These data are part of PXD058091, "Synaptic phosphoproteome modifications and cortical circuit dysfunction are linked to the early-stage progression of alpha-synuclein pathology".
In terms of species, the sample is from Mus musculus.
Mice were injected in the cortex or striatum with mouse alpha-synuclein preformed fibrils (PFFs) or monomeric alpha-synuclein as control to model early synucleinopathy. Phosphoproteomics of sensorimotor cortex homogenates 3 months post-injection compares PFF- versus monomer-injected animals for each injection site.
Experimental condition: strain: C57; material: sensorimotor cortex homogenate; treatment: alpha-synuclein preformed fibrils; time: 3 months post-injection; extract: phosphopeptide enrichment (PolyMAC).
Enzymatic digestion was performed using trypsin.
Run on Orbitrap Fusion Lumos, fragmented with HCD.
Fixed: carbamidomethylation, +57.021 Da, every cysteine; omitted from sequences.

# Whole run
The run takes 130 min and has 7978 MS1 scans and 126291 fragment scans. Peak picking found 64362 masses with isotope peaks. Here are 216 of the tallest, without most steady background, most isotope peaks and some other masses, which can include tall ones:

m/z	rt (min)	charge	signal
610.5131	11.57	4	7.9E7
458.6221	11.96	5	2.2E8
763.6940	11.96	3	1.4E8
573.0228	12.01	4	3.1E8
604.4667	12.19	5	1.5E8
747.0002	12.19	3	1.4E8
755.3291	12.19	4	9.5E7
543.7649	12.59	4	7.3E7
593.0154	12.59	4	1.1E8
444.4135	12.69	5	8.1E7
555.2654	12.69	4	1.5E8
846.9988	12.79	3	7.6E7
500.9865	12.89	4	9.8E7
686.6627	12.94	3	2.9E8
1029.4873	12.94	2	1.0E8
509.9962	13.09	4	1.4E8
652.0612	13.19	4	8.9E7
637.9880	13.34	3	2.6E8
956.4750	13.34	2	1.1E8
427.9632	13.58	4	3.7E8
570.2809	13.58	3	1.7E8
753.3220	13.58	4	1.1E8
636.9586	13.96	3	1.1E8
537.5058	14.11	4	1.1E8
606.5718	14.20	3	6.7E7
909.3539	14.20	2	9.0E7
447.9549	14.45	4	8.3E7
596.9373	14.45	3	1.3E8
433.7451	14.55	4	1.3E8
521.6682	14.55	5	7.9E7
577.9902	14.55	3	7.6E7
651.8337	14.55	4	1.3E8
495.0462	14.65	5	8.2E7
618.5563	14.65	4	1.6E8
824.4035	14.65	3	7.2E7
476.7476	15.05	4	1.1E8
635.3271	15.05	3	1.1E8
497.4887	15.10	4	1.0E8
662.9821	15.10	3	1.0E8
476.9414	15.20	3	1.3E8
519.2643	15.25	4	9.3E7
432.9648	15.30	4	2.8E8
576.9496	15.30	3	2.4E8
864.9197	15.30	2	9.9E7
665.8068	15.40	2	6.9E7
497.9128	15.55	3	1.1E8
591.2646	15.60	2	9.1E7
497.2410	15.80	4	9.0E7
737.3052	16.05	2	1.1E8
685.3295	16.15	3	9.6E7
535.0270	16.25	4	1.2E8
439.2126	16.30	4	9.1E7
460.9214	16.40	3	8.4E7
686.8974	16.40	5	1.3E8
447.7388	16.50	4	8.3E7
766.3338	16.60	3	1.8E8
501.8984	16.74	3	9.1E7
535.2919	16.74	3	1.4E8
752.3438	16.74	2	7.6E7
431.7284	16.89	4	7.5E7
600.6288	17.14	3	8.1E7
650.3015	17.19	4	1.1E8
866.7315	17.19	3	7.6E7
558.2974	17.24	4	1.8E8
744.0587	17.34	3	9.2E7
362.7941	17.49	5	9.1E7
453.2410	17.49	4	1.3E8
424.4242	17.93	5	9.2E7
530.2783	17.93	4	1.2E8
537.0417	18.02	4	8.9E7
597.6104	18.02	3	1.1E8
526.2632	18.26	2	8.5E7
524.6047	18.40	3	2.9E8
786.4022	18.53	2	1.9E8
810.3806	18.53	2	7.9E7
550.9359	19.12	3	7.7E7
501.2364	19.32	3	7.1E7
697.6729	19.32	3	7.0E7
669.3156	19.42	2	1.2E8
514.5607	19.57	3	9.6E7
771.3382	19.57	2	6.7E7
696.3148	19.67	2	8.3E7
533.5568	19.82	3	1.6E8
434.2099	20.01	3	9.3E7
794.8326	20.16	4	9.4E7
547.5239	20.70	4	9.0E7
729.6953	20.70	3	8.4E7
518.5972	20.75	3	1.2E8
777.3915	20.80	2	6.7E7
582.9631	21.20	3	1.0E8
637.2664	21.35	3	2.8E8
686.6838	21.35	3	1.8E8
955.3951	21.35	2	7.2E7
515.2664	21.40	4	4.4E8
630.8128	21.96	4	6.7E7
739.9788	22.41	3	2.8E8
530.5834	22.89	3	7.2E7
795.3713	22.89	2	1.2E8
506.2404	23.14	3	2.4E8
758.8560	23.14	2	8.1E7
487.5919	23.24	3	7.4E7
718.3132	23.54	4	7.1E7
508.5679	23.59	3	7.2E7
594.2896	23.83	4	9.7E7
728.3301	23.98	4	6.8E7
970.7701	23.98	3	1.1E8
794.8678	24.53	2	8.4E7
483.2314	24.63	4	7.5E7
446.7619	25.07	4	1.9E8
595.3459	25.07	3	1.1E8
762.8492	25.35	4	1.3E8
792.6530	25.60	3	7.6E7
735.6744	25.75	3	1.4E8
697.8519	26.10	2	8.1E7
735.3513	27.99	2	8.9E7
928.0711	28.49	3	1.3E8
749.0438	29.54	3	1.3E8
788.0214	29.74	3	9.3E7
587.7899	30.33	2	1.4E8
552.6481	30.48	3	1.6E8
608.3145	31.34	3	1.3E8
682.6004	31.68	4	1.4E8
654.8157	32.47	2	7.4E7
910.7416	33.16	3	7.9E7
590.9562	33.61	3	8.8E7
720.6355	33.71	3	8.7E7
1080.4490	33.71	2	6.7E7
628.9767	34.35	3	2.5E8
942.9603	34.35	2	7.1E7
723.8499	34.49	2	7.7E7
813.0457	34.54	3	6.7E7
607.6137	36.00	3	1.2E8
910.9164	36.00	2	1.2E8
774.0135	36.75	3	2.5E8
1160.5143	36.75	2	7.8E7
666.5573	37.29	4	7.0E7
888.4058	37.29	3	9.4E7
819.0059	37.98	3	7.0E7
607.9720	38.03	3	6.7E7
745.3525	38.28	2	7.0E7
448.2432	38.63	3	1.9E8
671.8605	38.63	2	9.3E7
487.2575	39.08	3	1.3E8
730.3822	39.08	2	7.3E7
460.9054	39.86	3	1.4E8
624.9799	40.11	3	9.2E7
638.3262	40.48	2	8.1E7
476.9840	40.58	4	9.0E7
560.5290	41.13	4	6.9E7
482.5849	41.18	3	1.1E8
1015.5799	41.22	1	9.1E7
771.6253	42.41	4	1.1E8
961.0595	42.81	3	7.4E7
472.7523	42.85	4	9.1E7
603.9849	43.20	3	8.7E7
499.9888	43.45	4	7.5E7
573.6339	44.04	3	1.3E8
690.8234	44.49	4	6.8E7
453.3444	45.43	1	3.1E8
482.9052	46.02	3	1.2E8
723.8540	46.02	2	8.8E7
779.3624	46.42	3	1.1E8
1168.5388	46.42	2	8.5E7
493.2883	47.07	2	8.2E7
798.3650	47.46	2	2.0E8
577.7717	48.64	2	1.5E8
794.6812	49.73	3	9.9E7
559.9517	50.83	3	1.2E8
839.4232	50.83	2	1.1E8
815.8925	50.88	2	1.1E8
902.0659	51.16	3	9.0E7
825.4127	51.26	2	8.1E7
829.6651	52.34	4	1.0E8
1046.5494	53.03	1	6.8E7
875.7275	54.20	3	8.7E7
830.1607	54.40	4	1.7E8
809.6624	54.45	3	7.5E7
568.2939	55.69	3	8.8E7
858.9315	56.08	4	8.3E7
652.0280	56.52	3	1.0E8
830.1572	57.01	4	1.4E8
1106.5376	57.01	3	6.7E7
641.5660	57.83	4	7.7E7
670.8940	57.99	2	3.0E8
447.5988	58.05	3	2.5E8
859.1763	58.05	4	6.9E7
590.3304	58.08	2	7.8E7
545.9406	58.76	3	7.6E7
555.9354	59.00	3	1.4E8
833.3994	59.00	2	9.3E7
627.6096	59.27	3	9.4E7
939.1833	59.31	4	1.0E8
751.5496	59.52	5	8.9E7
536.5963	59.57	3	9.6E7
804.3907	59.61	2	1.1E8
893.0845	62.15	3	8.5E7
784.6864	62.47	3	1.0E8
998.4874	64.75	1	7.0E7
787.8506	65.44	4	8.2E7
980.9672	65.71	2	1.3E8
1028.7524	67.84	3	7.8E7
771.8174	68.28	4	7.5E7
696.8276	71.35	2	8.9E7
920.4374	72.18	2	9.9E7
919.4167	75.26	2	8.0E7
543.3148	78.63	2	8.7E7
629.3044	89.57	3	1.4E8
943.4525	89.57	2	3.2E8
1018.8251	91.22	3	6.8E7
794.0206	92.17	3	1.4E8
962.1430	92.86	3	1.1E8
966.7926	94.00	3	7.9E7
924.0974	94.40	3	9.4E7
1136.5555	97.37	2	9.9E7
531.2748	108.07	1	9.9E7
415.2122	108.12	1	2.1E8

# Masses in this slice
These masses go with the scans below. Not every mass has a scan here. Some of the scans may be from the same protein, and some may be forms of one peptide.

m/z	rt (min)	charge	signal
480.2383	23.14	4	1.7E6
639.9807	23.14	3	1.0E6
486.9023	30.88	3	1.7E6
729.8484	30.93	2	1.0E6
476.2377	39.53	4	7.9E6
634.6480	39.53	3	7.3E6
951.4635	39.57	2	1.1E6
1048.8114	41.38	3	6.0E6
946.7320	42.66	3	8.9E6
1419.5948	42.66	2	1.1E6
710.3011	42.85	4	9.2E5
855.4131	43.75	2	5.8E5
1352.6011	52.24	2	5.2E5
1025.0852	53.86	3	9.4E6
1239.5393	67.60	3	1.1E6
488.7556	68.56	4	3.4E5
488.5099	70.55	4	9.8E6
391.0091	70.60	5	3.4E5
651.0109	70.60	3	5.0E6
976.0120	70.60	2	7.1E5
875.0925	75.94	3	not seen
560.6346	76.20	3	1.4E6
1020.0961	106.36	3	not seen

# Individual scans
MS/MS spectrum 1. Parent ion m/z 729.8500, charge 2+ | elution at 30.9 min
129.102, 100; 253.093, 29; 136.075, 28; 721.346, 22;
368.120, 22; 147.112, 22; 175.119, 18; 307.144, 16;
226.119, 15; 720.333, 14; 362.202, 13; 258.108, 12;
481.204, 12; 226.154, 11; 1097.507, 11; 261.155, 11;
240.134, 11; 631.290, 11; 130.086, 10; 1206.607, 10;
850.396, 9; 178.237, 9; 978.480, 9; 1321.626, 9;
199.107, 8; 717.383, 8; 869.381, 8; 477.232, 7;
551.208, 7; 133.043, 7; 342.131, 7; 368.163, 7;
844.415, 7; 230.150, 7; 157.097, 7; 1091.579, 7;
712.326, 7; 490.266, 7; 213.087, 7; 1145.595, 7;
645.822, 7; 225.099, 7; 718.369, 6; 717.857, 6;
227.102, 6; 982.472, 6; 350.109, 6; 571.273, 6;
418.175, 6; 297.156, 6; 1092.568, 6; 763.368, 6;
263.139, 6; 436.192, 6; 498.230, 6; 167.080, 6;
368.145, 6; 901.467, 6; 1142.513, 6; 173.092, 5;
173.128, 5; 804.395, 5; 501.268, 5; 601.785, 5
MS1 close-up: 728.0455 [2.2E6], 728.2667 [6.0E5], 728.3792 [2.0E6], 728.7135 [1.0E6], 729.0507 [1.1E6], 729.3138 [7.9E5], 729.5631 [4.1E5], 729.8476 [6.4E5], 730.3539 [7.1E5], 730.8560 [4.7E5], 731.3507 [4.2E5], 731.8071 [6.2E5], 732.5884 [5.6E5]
Annotated peaks:
147.112	y1
261.155	y2
362.202	y3
477.232	y4
721.346	y6
850.396	y7
978.480	y8
1091.579	y9
1206.607	y10
1321.626	y11
253.093	b2
368.120	b3
481.204	b4
869.381	b7
982.472	b8
1097.507	b9
129.102	y1-H2O
130.086	y1-NH3
350.109	b3-H2O
720.333	b6-H2O
225.099	a2
Matches:
1. HDDLKEMLDTNK (prob. 99%)
Source protein: AP-3 complex subunit beta-2 (Ap3b2, Q9JME5)

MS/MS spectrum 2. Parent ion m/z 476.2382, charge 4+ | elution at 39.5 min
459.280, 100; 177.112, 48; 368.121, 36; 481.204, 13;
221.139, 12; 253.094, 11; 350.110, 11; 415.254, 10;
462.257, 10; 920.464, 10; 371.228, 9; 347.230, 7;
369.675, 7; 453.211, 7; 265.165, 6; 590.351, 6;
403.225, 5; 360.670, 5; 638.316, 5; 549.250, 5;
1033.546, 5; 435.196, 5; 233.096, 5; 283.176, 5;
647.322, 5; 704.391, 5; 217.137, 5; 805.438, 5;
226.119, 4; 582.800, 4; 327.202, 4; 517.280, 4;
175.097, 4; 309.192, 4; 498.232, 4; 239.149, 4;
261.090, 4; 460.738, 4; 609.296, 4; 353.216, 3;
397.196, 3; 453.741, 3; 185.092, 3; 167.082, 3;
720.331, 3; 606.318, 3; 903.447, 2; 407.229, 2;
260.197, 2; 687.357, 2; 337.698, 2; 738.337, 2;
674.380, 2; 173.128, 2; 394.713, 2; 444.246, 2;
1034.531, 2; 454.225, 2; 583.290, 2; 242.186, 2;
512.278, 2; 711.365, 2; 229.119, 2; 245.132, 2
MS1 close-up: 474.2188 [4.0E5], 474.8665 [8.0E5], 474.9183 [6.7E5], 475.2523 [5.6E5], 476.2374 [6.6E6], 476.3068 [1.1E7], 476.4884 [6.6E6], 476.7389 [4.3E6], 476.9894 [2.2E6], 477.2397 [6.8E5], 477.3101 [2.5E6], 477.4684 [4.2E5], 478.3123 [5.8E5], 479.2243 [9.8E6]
Compared with scan 1, this peptide measures about 443.24 Da heavier. Shared peaks include that scan's b2, b3 and b4. Shifted by that mass: scan 1's y1 to 590.351 (y5 here), y2 to 704.391 (y6 here), y3 to 805.438 (y7 here), y4 to 920.464 (y8 here).
Annotated peaks:
260.197	y2
347.230	y3
462.257	y4
590.351	y5
704.391	y6
805.438	y7
403.225	y7²⁺
920.464	y8
460.738	y8²⁺
1033.546	y9
517.280	y9²⁺
582.800	y10²⁺
647.322	y11²⁺
711.365	y12²⁺
512.278	y13³⁺
253.094	b2
368.121	b3
481.204	b4
609.296	b5
738.337	b6
369.675	b6²⁺
435.196	b7²⁺
549.250	b9²⁺
242.186	y2-H2O
444.246	y4-H2O
394.713	y7-NH3²⁺
903.447	y8-NH3
638.316	y11-H2O²⁺
350.110	b3-H2O
720.331	b6-H2O
360.670	b6-H2O²⁺
453.211	a4
217.137	int ML-CO
229.119	int DL
233.096	int EM-CO
245.132	int ML
261.090	int EM
353.216	int LKE-H2O
371.228	int LKE
Matches:
1. HDDLKEMLDTNKDSLK (prob. 99%)
Source protein: AP-3 complex subunit beta-2 (Ap3b2, Q9JME5)

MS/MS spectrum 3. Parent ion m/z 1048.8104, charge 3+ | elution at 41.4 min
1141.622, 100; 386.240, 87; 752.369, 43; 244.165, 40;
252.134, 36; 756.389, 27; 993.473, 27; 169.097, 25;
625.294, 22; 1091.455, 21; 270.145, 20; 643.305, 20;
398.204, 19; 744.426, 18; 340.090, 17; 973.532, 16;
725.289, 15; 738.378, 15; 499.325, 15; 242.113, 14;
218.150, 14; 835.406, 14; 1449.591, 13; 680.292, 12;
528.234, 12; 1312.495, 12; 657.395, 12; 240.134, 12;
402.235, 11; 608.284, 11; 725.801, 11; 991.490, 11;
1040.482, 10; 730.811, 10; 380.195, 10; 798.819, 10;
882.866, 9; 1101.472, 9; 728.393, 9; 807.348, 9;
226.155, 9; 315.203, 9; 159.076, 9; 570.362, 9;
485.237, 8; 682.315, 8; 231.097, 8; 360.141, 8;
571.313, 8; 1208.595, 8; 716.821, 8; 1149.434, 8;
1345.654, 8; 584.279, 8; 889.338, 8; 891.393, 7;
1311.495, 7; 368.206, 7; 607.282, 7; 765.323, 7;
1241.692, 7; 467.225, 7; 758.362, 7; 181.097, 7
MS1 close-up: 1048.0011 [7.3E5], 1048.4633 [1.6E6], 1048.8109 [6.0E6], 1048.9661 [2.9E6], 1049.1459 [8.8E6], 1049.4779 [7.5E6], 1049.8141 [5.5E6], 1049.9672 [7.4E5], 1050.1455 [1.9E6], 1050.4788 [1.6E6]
Annotated peaks:
218.150	y2
386.240	y4
499.325	y5
570.362	y6
657.395	y7
744.426	y8
973.532	y10
1141.622	y12
571.313	y12²⁺
159.076	b2
340.090	b3
242.113	b3-H3PO4
1091.455	b11-H3PO4
240.134	int PAA
252.134	int PAT-H2O
270.145	int PAT
360.141	int TEE
398.204	int PATQ
485.237	int PATQS
528.234	int PATEE
Matches:
1. SAT(ph)PATDGRAT(ph)PATEESTVPATQSSALPAAK (prob. 55%)
2. S(ph)ATPATDGRAT(ph)PATEESTVPATQSSALPAAK (prob. 10%)
3. SAT(ph)PAT(ph)DGRATPATEESTVPATQSSALPAAK (prob. 5%)
4. other (prob. 30%)
Source protein: CaM kinase-like vesicle-associated protein (Camkv, Q3UHL1), if the peptide is right
Probably co-isolated: AEDSGEYHCVYHFVSAPK/2 at m/z 1048.46, with y2 244.165, y3 315.203, y4 402.235, b8 889.338, b11 1311.495

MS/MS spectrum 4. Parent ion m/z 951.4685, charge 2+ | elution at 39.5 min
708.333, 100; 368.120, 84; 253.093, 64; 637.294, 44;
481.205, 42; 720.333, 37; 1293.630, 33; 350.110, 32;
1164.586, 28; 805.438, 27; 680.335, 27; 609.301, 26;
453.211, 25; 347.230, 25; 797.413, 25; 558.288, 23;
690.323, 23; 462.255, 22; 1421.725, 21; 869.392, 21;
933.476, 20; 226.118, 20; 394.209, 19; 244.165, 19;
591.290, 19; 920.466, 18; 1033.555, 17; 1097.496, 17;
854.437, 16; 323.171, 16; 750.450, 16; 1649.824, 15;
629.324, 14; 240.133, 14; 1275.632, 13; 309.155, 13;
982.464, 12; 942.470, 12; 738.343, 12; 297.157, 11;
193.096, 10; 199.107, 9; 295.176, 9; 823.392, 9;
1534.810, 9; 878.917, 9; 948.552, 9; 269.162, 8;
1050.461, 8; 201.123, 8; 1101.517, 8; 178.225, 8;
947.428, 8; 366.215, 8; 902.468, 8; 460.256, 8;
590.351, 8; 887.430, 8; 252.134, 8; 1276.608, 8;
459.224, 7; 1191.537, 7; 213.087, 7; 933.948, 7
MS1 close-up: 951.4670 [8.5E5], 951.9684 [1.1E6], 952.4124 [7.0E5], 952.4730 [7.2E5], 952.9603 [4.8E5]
The same neutral mass as scan 2, at another charge and at about the same time. Recurring here: scan 2's b5, b6, y3, y4, y5, y7, y8 and y9.
Annotated peaks:
347.230	y3
462.255	y4
590.351	y5
805.438	y7
920.466	y8
1033.555	y9
1164.586	y10
1293.630	y11
1421.725	y12
1534.810	y13
1649.824	y14
253.093	b2
368.120	b3
481.205	b4
609.301	b5
738.343	b6
869.392	b7
982.464	b8
1097.496	b9
902.468	y8-H2O
1275.632	y11-H2O
1276.608	y11-NH3
350.110	b3-H2O
591.290	b5-H2O
720.333	b6-H2O
453.211	a4
942.470	prec-H2O²⁺
201.123	int SL
Matches:
1. HDDLKEMLDTNKDSLK (prob. 99%)
Source protein: AP-3 complex subunit beta-2 (Ap3b2, Q9JME5)

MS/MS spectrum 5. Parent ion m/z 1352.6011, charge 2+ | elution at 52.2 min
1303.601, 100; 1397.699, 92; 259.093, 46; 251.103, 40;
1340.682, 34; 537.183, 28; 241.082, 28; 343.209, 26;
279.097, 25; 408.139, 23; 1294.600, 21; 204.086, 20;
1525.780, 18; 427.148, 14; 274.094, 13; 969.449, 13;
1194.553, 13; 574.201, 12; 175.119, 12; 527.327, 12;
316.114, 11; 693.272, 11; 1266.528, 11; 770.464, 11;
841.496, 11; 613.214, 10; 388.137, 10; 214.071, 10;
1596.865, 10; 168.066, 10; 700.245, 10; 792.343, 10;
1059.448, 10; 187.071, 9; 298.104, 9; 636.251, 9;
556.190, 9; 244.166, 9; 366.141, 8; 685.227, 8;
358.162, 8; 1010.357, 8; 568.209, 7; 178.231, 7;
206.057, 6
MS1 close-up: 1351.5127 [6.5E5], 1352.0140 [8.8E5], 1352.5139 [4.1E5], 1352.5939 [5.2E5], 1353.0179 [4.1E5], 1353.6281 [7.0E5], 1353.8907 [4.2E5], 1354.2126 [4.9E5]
Annotated peaks:
175.119	y1
343.209	y3
527.327	y5
770.464	y8
841.496	y9
1340.682	y14
1397.699	y15
1525.780	y16
1596.865	y17
1194.553	y24-H3PO4²⁺
1010.357	b9-H3PO4
1266.528	b12-H3PO4
1303.601	prec-H3PO4²⁺
241.082	int EE-H2O
259.093	int EE
298.104	int DEA-H2O
316.114	int DEA
Matches:
1. AFYGS(ph)EEDEAKGPGSEEAATAALPAR (prob. 90%)
Source protein: AP-3 complex subunit beta-2 (Ap3b2, Q9JME5)

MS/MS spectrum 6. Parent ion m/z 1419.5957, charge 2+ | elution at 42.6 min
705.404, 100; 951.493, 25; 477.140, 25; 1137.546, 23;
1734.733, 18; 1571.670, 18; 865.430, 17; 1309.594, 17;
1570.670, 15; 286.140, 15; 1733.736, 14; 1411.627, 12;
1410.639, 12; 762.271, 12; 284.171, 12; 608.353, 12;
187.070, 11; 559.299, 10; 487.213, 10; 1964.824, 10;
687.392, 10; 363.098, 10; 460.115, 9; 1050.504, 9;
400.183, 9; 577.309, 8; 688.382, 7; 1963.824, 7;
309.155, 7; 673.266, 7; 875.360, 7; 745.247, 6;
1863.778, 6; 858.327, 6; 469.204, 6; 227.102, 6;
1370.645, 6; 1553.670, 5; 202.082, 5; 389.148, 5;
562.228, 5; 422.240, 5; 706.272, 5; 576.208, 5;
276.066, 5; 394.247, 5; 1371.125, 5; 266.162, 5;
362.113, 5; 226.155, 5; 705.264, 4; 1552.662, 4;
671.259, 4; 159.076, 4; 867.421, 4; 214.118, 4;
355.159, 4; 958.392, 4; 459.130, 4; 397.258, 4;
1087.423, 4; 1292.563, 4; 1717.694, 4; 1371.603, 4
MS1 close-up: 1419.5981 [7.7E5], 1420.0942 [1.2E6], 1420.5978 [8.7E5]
Annotated peaks:
284.171	y2
397.258	y3
608.353	y5
705.404	y6
865.430	y7
1050.504	y9
1137.546	y10
1309.594	y12
1410.639	y13
1570.670	y14
1733.736	y15
1963.824	y17
187.070	b2
286.140	b3
400.183	b4
487.213	b5
762.271	b7
875.360	b8
266.162	y2-H2O
688.382	y6-NH3
1292.563	y12-NH3
1552.662	y14-H2O
469.204	b5-H2O
745.247	b7-NH3
858.327	b8-NH3
958.392	b9-H2O
1087.423	b10-H2O
159.076	a2
202.082	int NS
214.118	int VN
276.066	int CD
309.155	int PPN
362.113	int NSC
363.098	int SCD
389.148	int CDI
422.240	int PPNL
477.140	int NSCD
559.299	int PPNLH
1553.670	y14-H2O M+1
1571.670	y14 M+1
1734.733	y15 M+1
1964.824	y17 M+1
Matches:
1. DAVNSCDITEYCTGDSGQCPPNLHK (prob. 99%)
Source protein: Disintegrin and metalloproteinase domain-containing protein 23 (Adam23, Q9R1V7)

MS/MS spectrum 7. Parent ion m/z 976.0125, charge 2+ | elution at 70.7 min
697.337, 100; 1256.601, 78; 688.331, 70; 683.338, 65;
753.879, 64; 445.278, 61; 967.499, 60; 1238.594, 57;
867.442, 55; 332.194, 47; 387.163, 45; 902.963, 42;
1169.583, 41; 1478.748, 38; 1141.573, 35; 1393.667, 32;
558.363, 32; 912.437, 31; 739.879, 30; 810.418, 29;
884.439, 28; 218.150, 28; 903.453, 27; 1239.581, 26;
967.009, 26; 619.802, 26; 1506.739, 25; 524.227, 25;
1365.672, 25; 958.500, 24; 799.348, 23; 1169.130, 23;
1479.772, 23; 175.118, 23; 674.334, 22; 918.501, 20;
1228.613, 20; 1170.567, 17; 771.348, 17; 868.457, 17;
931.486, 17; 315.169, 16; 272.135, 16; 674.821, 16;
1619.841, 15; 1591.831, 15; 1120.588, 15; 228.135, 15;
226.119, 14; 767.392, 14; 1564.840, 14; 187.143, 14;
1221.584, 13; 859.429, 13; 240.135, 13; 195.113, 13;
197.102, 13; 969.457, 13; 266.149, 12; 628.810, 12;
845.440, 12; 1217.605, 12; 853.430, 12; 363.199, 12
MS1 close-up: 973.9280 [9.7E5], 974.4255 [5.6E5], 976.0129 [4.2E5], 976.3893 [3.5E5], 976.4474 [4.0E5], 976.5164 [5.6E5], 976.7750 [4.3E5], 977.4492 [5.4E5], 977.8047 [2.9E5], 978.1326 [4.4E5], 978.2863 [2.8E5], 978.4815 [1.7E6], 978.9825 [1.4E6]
Annotated peaks:
218.150	y2
332.194	y3
445.278	y4
558.363	y5
1564.840	y14
918.501	y16²⁺
272.135	b2
387.163	b3
524.227	b4
799.348	b6
912.437	b7
969.457	b8
1169.583	b10
1256.601	b11
628.810	b11²⁺
1393.667	b12
697.337	b12²⁺
1506.739	b13
753.879	b13²⁺
1619.841	b14
810.418	b14²⁺
867.442	b15²⁺
902.963	b16²⁺
315.169	y3-NH3
1238.594	b11-H2O
1239.581	b11-NH3
619.802	b11-H2O²⁺
688.331	b12-H2O²⁺
884.439	a7
1141.573	a10
1228.613	a11
1365.672	a12
1478.748	a13
1591.831	a14
967.009	prec-H2O²⁺
967.499	prec-NH3²⁺
228.135	int LN
Matches:
1. DRDHFQLGSLSHLLNAK (prob. 99%)
Source protein: AP-3 complex subunit beta-2 (Ap3b2, Q9JME5)

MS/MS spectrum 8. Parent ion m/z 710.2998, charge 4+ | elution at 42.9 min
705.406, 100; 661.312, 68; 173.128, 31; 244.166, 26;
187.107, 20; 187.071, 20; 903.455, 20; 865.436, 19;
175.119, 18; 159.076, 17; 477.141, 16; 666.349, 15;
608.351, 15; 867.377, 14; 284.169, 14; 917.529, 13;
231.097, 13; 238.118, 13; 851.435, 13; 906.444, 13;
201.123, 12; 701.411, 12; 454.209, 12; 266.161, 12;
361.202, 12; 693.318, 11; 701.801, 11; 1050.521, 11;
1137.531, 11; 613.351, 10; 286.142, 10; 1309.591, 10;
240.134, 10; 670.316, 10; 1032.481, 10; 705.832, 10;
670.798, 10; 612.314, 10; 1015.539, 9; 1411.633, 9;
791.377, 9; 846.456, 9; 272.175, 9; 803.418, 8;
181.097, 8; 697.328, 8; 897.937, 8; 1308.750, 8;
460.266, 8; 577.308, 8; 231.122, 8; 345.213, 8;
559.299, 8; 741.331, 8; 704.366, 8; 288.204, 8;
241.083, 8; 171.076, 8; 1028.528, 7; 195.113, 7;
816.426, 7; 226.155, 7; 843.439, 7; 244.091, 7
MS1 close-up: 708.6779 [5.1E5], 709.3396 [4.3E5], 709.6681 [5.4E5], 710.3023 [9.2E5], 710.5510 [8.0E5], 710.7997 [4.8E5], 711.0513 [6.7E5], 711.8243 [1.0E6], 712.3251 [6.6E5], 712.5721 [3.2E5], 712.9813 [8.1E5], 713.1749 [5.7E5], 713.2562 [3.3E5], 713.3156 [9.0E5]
The same neutral mass as scan 6, in a different charge state and at about the same time. Recurring here: scan 6's b3, y2, y5, y6, y7, y9, y10 and y12.
Annotated peaks:
284.169	y2
608.351	y5
705.406	y6
865.436	y7
1050.521	y9
1137.531	y10
1309.591	y12
705.832	y13²⁺
867.377	y15²⁺
187.071	b2
286.142	b3
266.161	y2-H2O
159.076	a2
477.141	int NSCD
559.299	int PPNLH
Matches:
1. DAVNSCDITEYCTGDSGQCPPNLHK (prob. 90%)
Source protein: Disintegrin and metalloproteinase domain-containing protein 23 (Adam23, Q9R1V7)

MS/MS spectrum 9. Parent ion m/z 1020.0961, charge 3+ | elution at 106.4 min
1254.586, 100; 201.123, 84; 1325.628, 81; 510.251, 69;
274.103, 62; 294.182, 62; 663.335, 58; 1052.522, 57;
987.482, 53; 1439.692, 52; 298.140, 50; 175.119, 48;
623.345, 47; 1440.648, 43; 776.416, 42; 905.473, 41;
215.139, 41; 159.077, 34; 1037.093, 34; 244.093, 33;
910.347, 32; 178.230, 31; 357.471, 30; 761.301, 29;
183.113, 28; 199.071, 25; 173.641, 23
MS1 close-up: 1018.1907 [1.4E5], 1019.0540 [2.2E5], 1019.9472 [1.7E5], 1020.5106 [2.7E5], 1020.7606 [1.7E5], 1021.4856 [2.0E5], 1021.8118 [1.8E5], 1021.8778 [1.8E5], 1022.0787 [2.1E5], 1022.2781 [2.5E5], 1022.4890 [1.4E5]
Annotated peaks:
175.119	y1
663.335	y5
776.416	y6
905.473	y7
1052.522	y8
1254.586	y10
1325.628	y11
159.077	b2
274.103	int ASD
Matches:
1. ASGDGES(ph)LDEDSEFTLASDFEIGHFFR (prob. 40%)
2. ASGDGESLDEDS(ph)EFTLASDFEIGHFFR (prob. 35%)
3. ASGDGESLDEDSEFT(ph)LASDFEIGHFFR (prob. 15%)
4. other (prob. 10%)
Source protein: Nucleosome assembly protein 1-like 4 (Nap1l4, Q78ZA7)

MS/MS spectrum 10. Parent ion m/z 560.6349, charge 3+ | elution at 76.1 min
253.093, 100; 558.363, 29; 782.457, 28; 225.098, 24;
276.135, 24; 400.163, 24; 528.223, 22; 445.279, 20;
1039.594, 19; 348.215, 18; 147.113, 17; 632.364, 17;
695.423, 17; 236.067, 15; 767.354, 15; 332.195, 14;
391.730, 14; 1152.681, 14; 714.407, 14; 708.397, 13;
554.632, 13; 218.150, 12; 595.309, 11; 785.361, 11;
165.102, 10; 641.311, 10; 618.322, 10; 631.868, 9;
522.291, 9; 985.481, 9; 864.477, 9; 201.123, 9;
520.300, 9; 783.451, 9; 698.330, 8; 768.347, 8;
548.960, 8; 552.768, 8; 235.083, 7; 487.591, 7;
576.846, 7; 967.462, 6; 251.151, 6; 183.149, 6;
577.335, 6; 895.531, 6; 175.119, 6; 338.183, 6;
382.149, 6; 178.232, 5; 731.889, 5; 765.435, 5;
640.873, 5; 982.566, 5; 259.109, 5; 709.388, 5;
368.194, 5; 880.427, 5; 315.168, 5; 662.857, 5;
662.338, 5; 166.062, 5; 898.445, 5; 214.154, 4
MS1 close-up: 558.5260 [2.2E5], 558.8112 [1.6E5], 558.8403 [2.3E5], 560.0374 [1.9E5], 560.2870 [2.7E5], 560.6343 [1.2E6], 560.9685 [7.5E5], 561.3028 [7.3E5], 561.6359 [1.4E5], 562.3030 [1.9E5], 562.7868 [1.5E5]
Against scan 7, the neutral mass is about 271.13 Da lighter. Recurring here: that scan's y2, y3, y4 and y5. Moved by the same mass: that scan's b4 to 253.093 (b2 here), b6 to 528.223 (b4 here), b7 to 641.311 (b5 here), b8 to 698.330 (b6 here), b10 to 898.445 (b8 here).
Annotated peaks:
147.113	y1
218.150	y2
332.195	y3
445.279	y4
558.363	y5
695.423	y6
348.215	y6²⁺
782.457	y7
391.730	y7²⁺
895.531	y8
982.566	y9
1039.594	y10
520.300	y10²⁺
1152.681	y11
576.846	y11²⁺
640.873	y12²⁺
714.407	y13²⁺
522.291	y14³⁺
253.093	b2
400.163	b3
528.223	b4
641.311	b5
698.330	b6
785.361	b7
898.445	b8
985.481	b9
618.322	b11²⁺
731.889	b13²⁺
201.123	y2-NH3
315.168	y3-NH3
765.435	y7-NH3
631.868	y12-H2O²⁺
632.364	y12-NH3²⁺
235.083	b2-H2O
382.149	b3-H2O
767.354	b7-H2O
880.427	b8-H2O
967.462	b9-H2O
552.768	b10-H2O²⁺
225.098	a2
554.632	prec-H2O³⁺
251.151	int HL
276.135	int FQ
338.183	int LSH
Matches:
1. DHFQLGSLSHLLNAK (prob. 99%)
Source protein: AP-3 complex subunit beta-2 (Ap3b2, Q9JME5)

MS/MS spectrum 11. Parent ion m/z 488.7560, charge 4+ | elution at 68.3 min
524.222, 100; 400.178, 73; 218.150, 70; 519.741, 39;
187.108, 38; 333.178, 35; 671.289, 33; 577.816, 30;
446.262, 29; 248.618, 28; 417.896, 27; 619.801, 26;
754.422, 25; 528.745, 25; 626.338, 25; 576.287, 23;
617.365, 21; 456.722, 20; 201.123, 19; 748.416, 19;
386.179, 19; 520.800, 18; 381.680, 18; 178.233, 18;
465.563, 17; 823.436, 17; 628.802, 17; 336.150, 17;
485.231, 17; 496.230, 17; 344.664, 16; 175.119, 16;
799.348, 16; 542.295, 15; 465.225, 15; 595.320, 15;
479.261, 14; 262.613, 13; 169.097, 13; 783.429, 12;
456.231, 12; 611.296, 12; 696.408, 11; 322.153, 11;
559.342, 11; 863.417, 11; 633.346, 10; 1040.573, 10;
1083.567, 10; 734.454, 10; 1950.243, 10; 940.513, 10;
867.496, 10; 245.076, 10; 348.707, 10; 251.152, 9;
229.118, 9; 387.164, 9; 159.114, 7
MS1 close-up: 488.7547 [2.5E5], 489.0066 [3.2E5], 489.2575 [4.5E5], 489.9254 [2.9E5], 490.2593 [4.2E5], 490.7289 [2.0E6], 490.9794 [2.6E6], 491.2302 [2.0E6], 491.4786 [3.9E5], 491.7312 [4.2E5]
Compared with scan 7, this peptide measures about 0.98 Da heavier. The peaks in common include scan 7's b3, b4, b6, b11²⁺ and y2. Shifted by that mass: scan 7's y3 to 333.178, y4 to 446.262, y5 to 559.342.
Annotated peaks:
218.150	y2
333.178	y3
446.262	y4
559.342	y5
696.408	y6
348.707	y6²⁺
783.429	y7
1040.573	y10
520.800	y10²⁺
387.164	b3
524.222	b4
262.613	b4²⁺
671.289	b5
336.150	b5²⁺
799.348	b6
400.178	b6²⁺
456.722	b7²⁺
485.231	b8²⁺
528.745	b9²⁺
628.802	b11²⁺
465.225	b12³⁺
201.123	y2-NH3
519.741	b9-H2O²⁺
576.287	b10-H2O²⁺
619.801	b11-H2O²⁺
496.230	a4
229.118	int LN(deam)
251.152	int HL
479.261	int HLLN(deam)
465.563	b12³⁺ M+1
Matches:
1. DRDHFQLGSLSHLLN(deam)AK (prob. 99%)
Source protein: AP-3 complex subunit beta-2 (Ap3b2, Q9JME5)

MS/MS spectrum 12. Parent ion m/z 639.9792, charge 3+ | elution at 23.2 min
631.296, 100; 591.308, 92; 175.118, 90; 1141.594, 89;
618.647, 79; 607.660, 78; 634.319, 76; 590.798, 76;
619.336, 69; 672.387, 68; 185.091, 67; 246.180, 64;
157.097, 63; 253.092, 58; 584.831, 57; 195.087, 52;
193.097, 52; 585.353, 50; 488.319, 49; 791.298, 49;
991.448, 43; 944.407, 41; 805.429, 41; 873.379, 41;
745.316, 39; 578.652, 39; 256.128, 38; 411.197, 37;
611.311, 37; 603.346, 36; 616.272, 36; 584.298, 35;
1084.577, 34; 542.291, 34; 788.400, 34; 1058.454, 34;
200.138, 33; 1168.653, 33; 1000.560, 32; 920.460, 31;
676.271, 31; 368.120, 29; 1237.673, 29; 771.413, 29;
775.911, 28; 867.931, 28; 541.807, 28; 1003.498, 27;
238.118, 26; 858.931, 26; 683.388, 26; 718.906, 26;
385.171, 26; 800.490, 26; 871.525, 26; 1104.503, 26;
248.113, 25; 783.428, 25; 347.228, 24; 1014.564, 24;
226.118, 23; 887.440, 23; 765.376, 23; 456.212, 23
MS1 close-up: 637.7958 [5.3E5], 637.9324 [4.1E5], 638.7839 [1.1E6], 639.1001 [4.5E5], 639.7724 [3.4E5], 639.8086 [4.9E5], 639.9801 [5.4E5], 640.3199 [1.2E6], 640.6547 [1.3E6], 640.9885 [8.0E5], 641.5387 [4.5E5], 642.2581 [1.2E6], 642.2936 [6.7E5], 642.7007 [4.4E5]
Against scan 2, the neutral mass is about 15.99 Da heavier. Recurring here: that scan's b2, b3, y3, y7 and y8. Moved by the same mass, divided by the ion's charge: that scan's y10²⁺ to 590.798.
Annotated peaks:
347.228	y3
805.429	y7
920.460	y8
590.798	y10²⁺
775.911	y13²⁺
253.092	b2
368.120	b3
788.400	y7-NH3
618.647	prec-CH4SO³⁺
Matches:
1. HDDLKEM(ox)LDTNKDSLK (prob. 90%)
Source protein: AP-3 complex subunit beta-2 (Ap3b2, Q9JME5)

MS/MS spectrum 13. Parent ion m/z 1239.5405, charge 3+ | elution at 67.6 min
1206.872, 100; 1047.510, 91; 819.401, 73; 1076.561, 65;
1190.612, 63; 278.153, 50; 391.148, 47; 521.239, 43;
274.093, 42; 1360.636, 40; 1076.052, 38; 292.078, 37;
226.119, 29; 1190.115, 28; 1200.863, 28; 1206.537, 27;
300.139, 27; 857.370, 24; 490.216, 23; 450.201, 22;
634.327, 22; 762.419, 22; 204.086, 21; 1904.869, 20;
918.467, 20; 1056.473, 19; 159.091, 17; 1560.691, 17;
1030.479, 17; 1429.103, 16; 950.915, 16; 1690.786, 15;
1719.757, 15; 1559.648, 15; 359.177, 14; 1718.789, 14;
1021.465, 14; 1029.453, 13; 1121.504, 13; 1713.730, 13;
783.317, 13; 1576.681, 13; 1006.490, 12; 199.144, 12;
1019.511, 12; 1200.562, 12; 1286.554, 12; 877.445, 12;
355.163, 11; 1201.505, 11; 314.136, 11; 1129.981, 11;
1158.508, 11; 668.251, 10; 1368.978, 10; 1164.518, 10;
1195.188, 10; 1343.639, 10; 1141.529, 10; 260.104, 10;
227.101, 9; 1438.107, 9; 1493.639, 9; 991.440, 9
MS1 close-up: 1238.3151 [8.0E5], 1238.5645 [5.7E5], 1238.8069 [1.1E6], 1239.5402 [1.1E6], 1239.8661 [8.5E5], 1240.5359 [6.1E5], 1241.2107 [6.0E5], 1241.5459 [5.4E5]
Annotated peaks:
278.153	y2
450.201	y4
521.239	y5
634.327	y6
762.419	y7
877.445	y8
1006.490	y9
819.401	b7
918.467	b8
1047.510	b9
1360.636	b12
1718.789	b16
1904.869	b17
1021.465	b18²⁺
1576.681	y14-H3PO4
1713.730	y15-H3PO4
857.370	y15-H3PO4²⁺
1029.453	y18-H3PO4²⁺
1030.479	b9-NH3
1019.511	a9
1690.786	a16
1206.537	prec-H3PO4³⁺
227.101	int EP
314.136	int PTD
159.091	W immonium
1206.872	prec-H3PO4³⁺ M+1
Matches:
1. REFITGDVEPTDAESAWHS(ph)ENEEEDKLAGDMK isolated at M+1 (prob. 90%)
Source protein: Nucleosome assembly protein 1-like 4 (Nap1l4, Q78ZA7)

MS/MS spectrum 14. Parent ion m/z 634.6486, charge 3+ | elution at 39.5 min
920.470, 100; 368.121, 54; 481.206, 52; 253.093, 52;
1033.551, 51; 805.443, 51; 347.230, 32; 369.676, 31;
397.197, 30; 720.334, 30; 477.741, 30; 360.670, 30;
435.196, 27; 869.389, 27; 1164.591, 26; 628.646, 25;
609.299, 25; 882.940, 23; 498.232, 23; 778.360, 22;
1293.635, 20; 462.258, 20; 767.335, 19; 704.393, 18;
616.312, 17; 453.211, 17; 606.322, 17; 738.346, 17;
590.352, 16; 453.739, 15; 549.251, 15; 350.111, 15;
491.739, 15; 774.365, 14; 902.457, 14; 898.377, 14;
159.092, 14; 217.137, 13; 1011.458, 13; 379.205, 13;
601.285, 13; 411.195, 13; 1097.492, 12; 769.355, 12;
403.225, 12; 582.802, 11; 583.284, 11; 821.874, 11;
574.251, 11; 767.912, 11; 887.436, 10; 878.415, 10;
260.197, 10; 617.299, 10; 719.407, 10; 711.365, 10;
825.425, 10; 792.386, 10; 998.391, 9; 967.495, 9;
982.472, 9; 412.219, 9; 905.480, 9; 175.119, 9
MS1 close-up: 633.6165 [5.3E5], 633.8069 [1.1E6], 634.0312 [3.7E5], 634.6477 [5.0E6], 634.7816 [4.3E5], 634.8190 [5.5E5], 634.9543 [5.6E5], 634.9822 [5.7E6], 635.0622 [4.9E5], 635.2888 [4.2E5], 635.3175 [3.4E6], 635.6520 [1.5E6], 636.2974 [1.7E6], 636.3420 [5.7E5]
Same neutral mass as scan 2, at another charge and at about the same time. Shared peaks include that scan's y5, y6, y7, y7²⁺, y8, y9, y10²⁺ and y12²⁺.
Annotated peaks:
260.197	y2
347.230	y3
462.258	y4
590.352	y5
704.393	y6
805.443	y7
403.225	y7²⁺
920.470	y8
1033.551	y9
1164.591	y10
582.802	y10²⁺
1293.635	y11
711.365	y12²⁺
767.912	y13²⁺
825.425	y14²⁺
882.940	y15²⁺
253.093	b2
368.121	b3
481.206	b4
609.299	b5
738.346	b6
369.676	b6²⁺
869.389	b7
435.196	b7²⁺
982.472	b8
491.739	b8²⁺
1097.492	b9
549.251	b9²⁺
778.360	b13²⁺
821.874	b14²⁺
878.415	b15²⁺
902.457	y8-H2O
350.111	b3-H2O
720.334	b6-H2O
360.670	b6-H2O²⁺
769.355	b13-H2O²⁺
453.211	a4
628.646	prec-H2O³⁺
Matches:
1. HDDLKEMLDTNKDSLK (prob. 99%)
Source protein: AP-3 complex subunit beta-2 (Ap3b2, Q9JME5)
Probably co-isolated: MHEDINEEWISDKTR/3 at m/z 634.96, with y1 175.119, y5 606.322, y6 719.407, y7 905.480, b8 998.391

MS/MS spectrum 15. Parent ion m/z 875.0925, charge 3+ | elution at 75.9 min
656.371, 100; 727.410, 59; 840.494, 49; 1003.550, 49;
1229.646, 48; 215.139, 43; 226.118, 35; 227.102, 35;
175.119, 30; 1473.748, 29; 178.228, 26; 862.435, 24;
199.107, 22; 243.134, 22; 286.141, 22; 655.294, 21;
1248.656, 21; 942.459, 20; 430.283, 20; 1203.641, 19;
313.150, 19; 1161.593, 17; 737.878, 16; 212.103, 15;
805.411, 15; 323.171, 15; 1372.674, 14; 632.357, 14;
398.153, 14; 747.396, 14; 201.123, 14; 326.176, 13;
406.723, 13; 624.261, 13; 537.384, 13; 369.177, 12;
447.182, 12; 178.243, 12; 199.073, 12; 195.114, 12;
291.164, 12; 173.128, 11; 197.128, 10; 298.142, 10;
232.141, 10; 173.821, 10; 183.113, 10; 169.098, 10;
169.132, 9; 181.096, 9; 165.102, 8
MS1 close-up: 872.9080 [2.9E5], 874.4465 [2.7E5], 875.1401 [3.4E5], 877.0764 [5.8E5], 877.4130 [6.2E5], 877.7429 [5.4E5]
Annotated peaks:
175.119	y1
232.141	y2
430.283	y4
656.371	y6
727.410	y7
840.494	y8
1003.550	y9
1229.646	y11
243.134	b2
942.459	y17-H3PO4²⁺
398.153	b4-NH3
215.139	a2
169.098	int AP
199.107	int EP-CO
227.102	int EP
286.141	int N(deam)GL
298.142	int APE
Matches:
1. LEN(deam)GLIKEPCGT(ph)PEYLAPEVVGR isolated at M+1 (prob. 85%)
2. other (prob. 15%)
Source protein: CaM kinase-like vesicle-associated protein (Camkv, Q3UHL1)

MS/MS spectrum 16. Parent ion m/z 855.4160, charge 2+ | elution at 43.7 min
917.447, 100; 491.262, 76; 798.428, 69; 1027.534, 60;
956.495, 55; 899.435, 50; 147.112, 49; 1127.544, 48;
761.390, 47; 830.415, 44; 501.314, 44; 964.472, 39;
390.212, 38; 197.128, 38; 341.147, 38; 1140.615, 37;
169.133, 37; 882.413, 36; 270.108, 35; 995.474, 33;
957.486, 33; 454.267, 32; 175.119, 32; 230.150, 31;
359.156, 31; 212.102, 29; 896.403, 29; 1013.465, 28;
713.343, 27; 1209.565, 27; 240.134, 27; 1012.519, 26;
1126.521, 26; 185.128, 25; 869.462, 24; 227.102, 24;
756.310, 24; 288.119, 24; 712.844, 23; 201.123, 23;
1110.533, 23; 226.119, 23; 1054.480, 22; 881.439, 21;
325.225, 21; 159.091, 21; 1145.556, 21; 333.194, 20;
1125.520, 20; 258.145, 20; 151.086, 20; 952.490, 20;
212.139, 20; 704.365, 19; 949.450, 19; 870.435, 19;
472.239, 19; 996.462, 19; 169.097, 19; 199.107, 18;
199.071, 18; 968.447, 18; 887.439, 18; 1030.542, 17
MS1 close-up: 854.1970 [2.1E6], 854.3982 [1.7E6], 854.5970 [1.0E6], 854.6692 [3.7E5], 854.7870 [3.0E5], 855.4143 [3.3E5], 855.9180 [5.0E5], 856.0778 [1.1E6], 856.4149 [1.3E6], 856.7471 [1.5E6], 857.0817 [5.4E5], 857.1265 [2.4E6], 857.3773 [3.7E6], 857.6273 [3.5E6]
Annotated peaks:
175.119	y1
501.314	y4
896.403	y7
1054.480	y9
1125.520	y10
288.119	b3
359.156	b4
472.239	b5
798.428	y7-H3PO4
869.462	y8-H3PO4
956.495	y9-H3PO4
1027.534	y10-H3PO4
1140.615	y11-H3PO4
199.071	b2-H2O
270.108	b3-H2O
341.147	b4-H2O
1126.521	y10 M+1
Matches:
1. ESAALLASAPMS(ph)PTKR (prob. 99%)
Source protein: Sodium channel modifier 1 (Scnm1, Q8K136)

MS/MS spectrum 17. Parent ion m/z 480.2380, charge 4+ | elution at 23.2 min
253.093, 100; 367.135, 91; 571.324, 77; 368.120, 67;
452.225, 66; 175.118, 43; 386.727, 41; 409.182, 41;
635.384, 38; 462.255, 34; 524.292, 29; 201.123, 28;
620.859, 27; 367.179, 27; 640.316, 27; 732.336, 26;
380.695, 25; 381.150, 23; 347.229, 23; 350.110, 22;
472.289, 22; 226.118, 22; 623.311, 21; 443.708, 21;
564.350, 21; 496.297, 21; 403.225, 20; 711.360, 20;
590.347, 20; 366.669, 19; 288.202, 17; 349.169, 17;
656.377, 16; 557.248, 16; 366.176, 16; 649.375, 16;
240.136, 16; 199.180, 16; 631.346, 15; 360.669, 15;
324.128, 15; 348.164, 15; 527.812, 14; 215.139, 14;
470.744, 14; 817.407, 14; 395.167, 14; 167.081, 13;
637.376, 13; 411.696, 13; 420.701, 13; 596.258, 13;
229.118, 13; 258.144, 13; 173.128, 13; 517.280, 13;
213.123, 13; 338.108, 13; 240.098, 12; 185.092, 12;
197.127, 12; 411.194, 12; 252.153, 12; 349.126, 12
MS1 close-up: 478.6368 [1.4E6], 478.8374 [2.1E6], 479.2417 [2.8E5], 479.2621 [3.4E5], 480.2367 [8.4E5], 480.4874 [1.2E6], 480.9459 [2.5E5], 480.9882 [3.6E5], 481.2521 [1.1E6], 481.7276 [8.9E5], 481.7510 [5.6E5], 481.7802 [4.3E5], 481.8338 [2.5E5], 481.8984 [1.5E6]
The same neutral mass as scan 12, in a different charge state and at about the same time. The peaks in common include that scan's b2, b3 and y3.
Annotated peaks:
347.229	y3
462.255	y4
590.347	y5
403.225	y7²⁺
517.280	y9²⁺
253.093	b2
368.120	b3
557.248	b9²⁺
452.225	y8-NH3²⁺
350.110	b3-H2O
360.669	b6-H2O²⁺
Matches:
1. HDDLKEM(ox)LDTNKDSLK (prob. 90%)
Source protein: AP-3 complex subunit beta-2 (Ap3b2, Q9JME5)

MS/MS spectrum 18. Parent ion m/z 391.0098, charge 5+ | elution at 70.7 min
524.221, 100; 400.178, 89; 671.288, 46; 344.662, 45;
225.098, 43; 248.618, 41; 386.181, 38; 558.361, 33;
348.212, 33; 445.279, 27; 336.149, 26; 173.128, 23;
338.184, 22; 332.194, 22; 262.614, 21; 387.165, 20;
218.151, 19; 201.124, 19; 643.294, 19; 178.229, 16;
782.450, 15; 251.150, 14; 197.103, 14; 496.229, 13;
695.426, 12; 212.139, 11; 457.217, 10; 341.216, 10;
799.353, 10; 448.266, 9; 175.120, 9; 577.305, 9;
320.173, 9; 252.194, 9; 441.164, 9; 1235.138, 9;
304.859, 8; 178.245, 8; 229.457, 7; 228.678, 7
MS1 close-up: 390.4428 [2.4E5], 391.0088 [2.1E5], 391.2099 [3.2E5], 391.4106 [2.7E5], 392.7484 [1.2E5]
The same neutral mass as scan 7, in a different charge state and at about the same time. Recurring here: that scan's b3, b4, b6, y2, y3, y4 and y5.
Annotated peaks:
218.151	y2
332.194	y3
445.279	y4
558.361	y5
695.426	y6
348.212	y6²⁺
782.450	y7
448.266	y8²⁺
387.165	b3
524.221	b4
262.614	b4²⁺
671.288	b5
336.149	b5²⁺
799.353	b6
400.178	b6²⁺
201.124	y2-NH3
496.229	a4
643.294	a5
197.103	int SH-CO
225.098	int SH
251.150	int HL
320.173	int LSH-H2O
338.184	int LSH
341.216	int LLN
Matches:
1. DRDHFQLGSLSHLLNAK (prob. 99%)
Source protein: AP-3 complex subunit beta-2 (Ap3b2, Q9JME5)

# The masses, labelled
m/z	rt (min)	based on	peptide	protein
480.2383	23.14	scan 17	HDDLKEM(ox)LDTNKDSLK	Ap3b2
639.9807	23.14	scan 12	HDDLKEM(ox)LDTNKDSLK	Ap3b2
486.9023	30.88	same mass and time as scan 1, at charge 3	HDDLKEMLDTNK	Ap3b2
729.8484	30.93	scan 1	HDDLKEMLDTNK	Ap3b2
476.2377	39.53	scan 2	HDDLKEMLDTNKDSLK	Ap3b2
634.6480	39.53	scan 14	HDDLKEMLDTNKDSLK	Ap3b2
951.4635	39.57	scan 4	HDDLKEMLDTNKDSLK	Ap3b2
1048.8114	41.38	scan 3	SAT(ph)PATDGRAT(ph)PATEESTVPATQSSALPAAK (uncertain)	Camkv, if the peptide is right
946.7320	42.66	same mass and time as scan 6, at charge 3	DAVNSCDITEYCTGDSGQCPPNLHK	Adam23
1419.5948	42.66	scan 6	DAVNSCDITEYCTGDSGQCPPNLHK	Adam23
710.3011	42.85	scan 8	DAVNSCDITEYCTGDSGQCPPNLHK	Adam23
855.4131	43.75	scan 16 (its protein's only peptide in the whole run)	ESAALLASAPMS(ph)PTKR	Scnm1 (rests on one peptide)
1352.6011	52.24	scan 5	AFYGS(ph)EEDEAKGPGSEEAATAALPAR	Ap3b2
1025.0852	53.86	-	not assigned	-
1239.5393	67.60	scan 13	REFITGDVEPTDAESAWHS(ph)ENEEEDKLAGDMK isolated at M+1	Nap1l4
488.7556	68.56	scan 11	DRDHFQLGSLSHLLN(deam)AK	Ap3b2
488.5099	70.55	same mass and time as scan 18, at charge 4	DRDHFQLGSLSHLLNAK	Ap3b2
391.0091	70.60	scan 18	DRDHFQLGSLSHLLNAK	Ap3b2
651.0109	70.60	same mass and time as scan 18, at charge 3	DRDHFQLGSLSHLLNAK	Ap3b2
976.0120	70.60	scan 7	DRDHFQLGSLSHLLNAK	Ap3b2
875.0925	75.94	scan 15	LEN(deam)GLIKEPCGT(ph)PEYLAPEVVGR isolated at M+1	Camkv
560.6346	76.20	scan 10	DHFQLGSLSHLLNAK	Ap3b2
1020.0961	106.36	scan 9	ASGDGES(ph)LDEDSEFTLASDFEIGHFFR (site uncertain)	Nap1l4

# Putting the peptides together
- Scans 1, 2, 4, 5, 7, 10, 11, 12, 14, 17 and 18: 5 peptides of AP-3 complex subunit beta-2 (Ap3b2, Q9JME5). These scans cover residues 39-54, 268-293 and 618-634 of its 1082 residues.
- Scans 9 and 13: 2 peptides of Nucleosome assembly protein 1-like 4 (Nap1l4, Q78ZA7). These scans cover residues 107-138 and 298-324 of its 375 residues.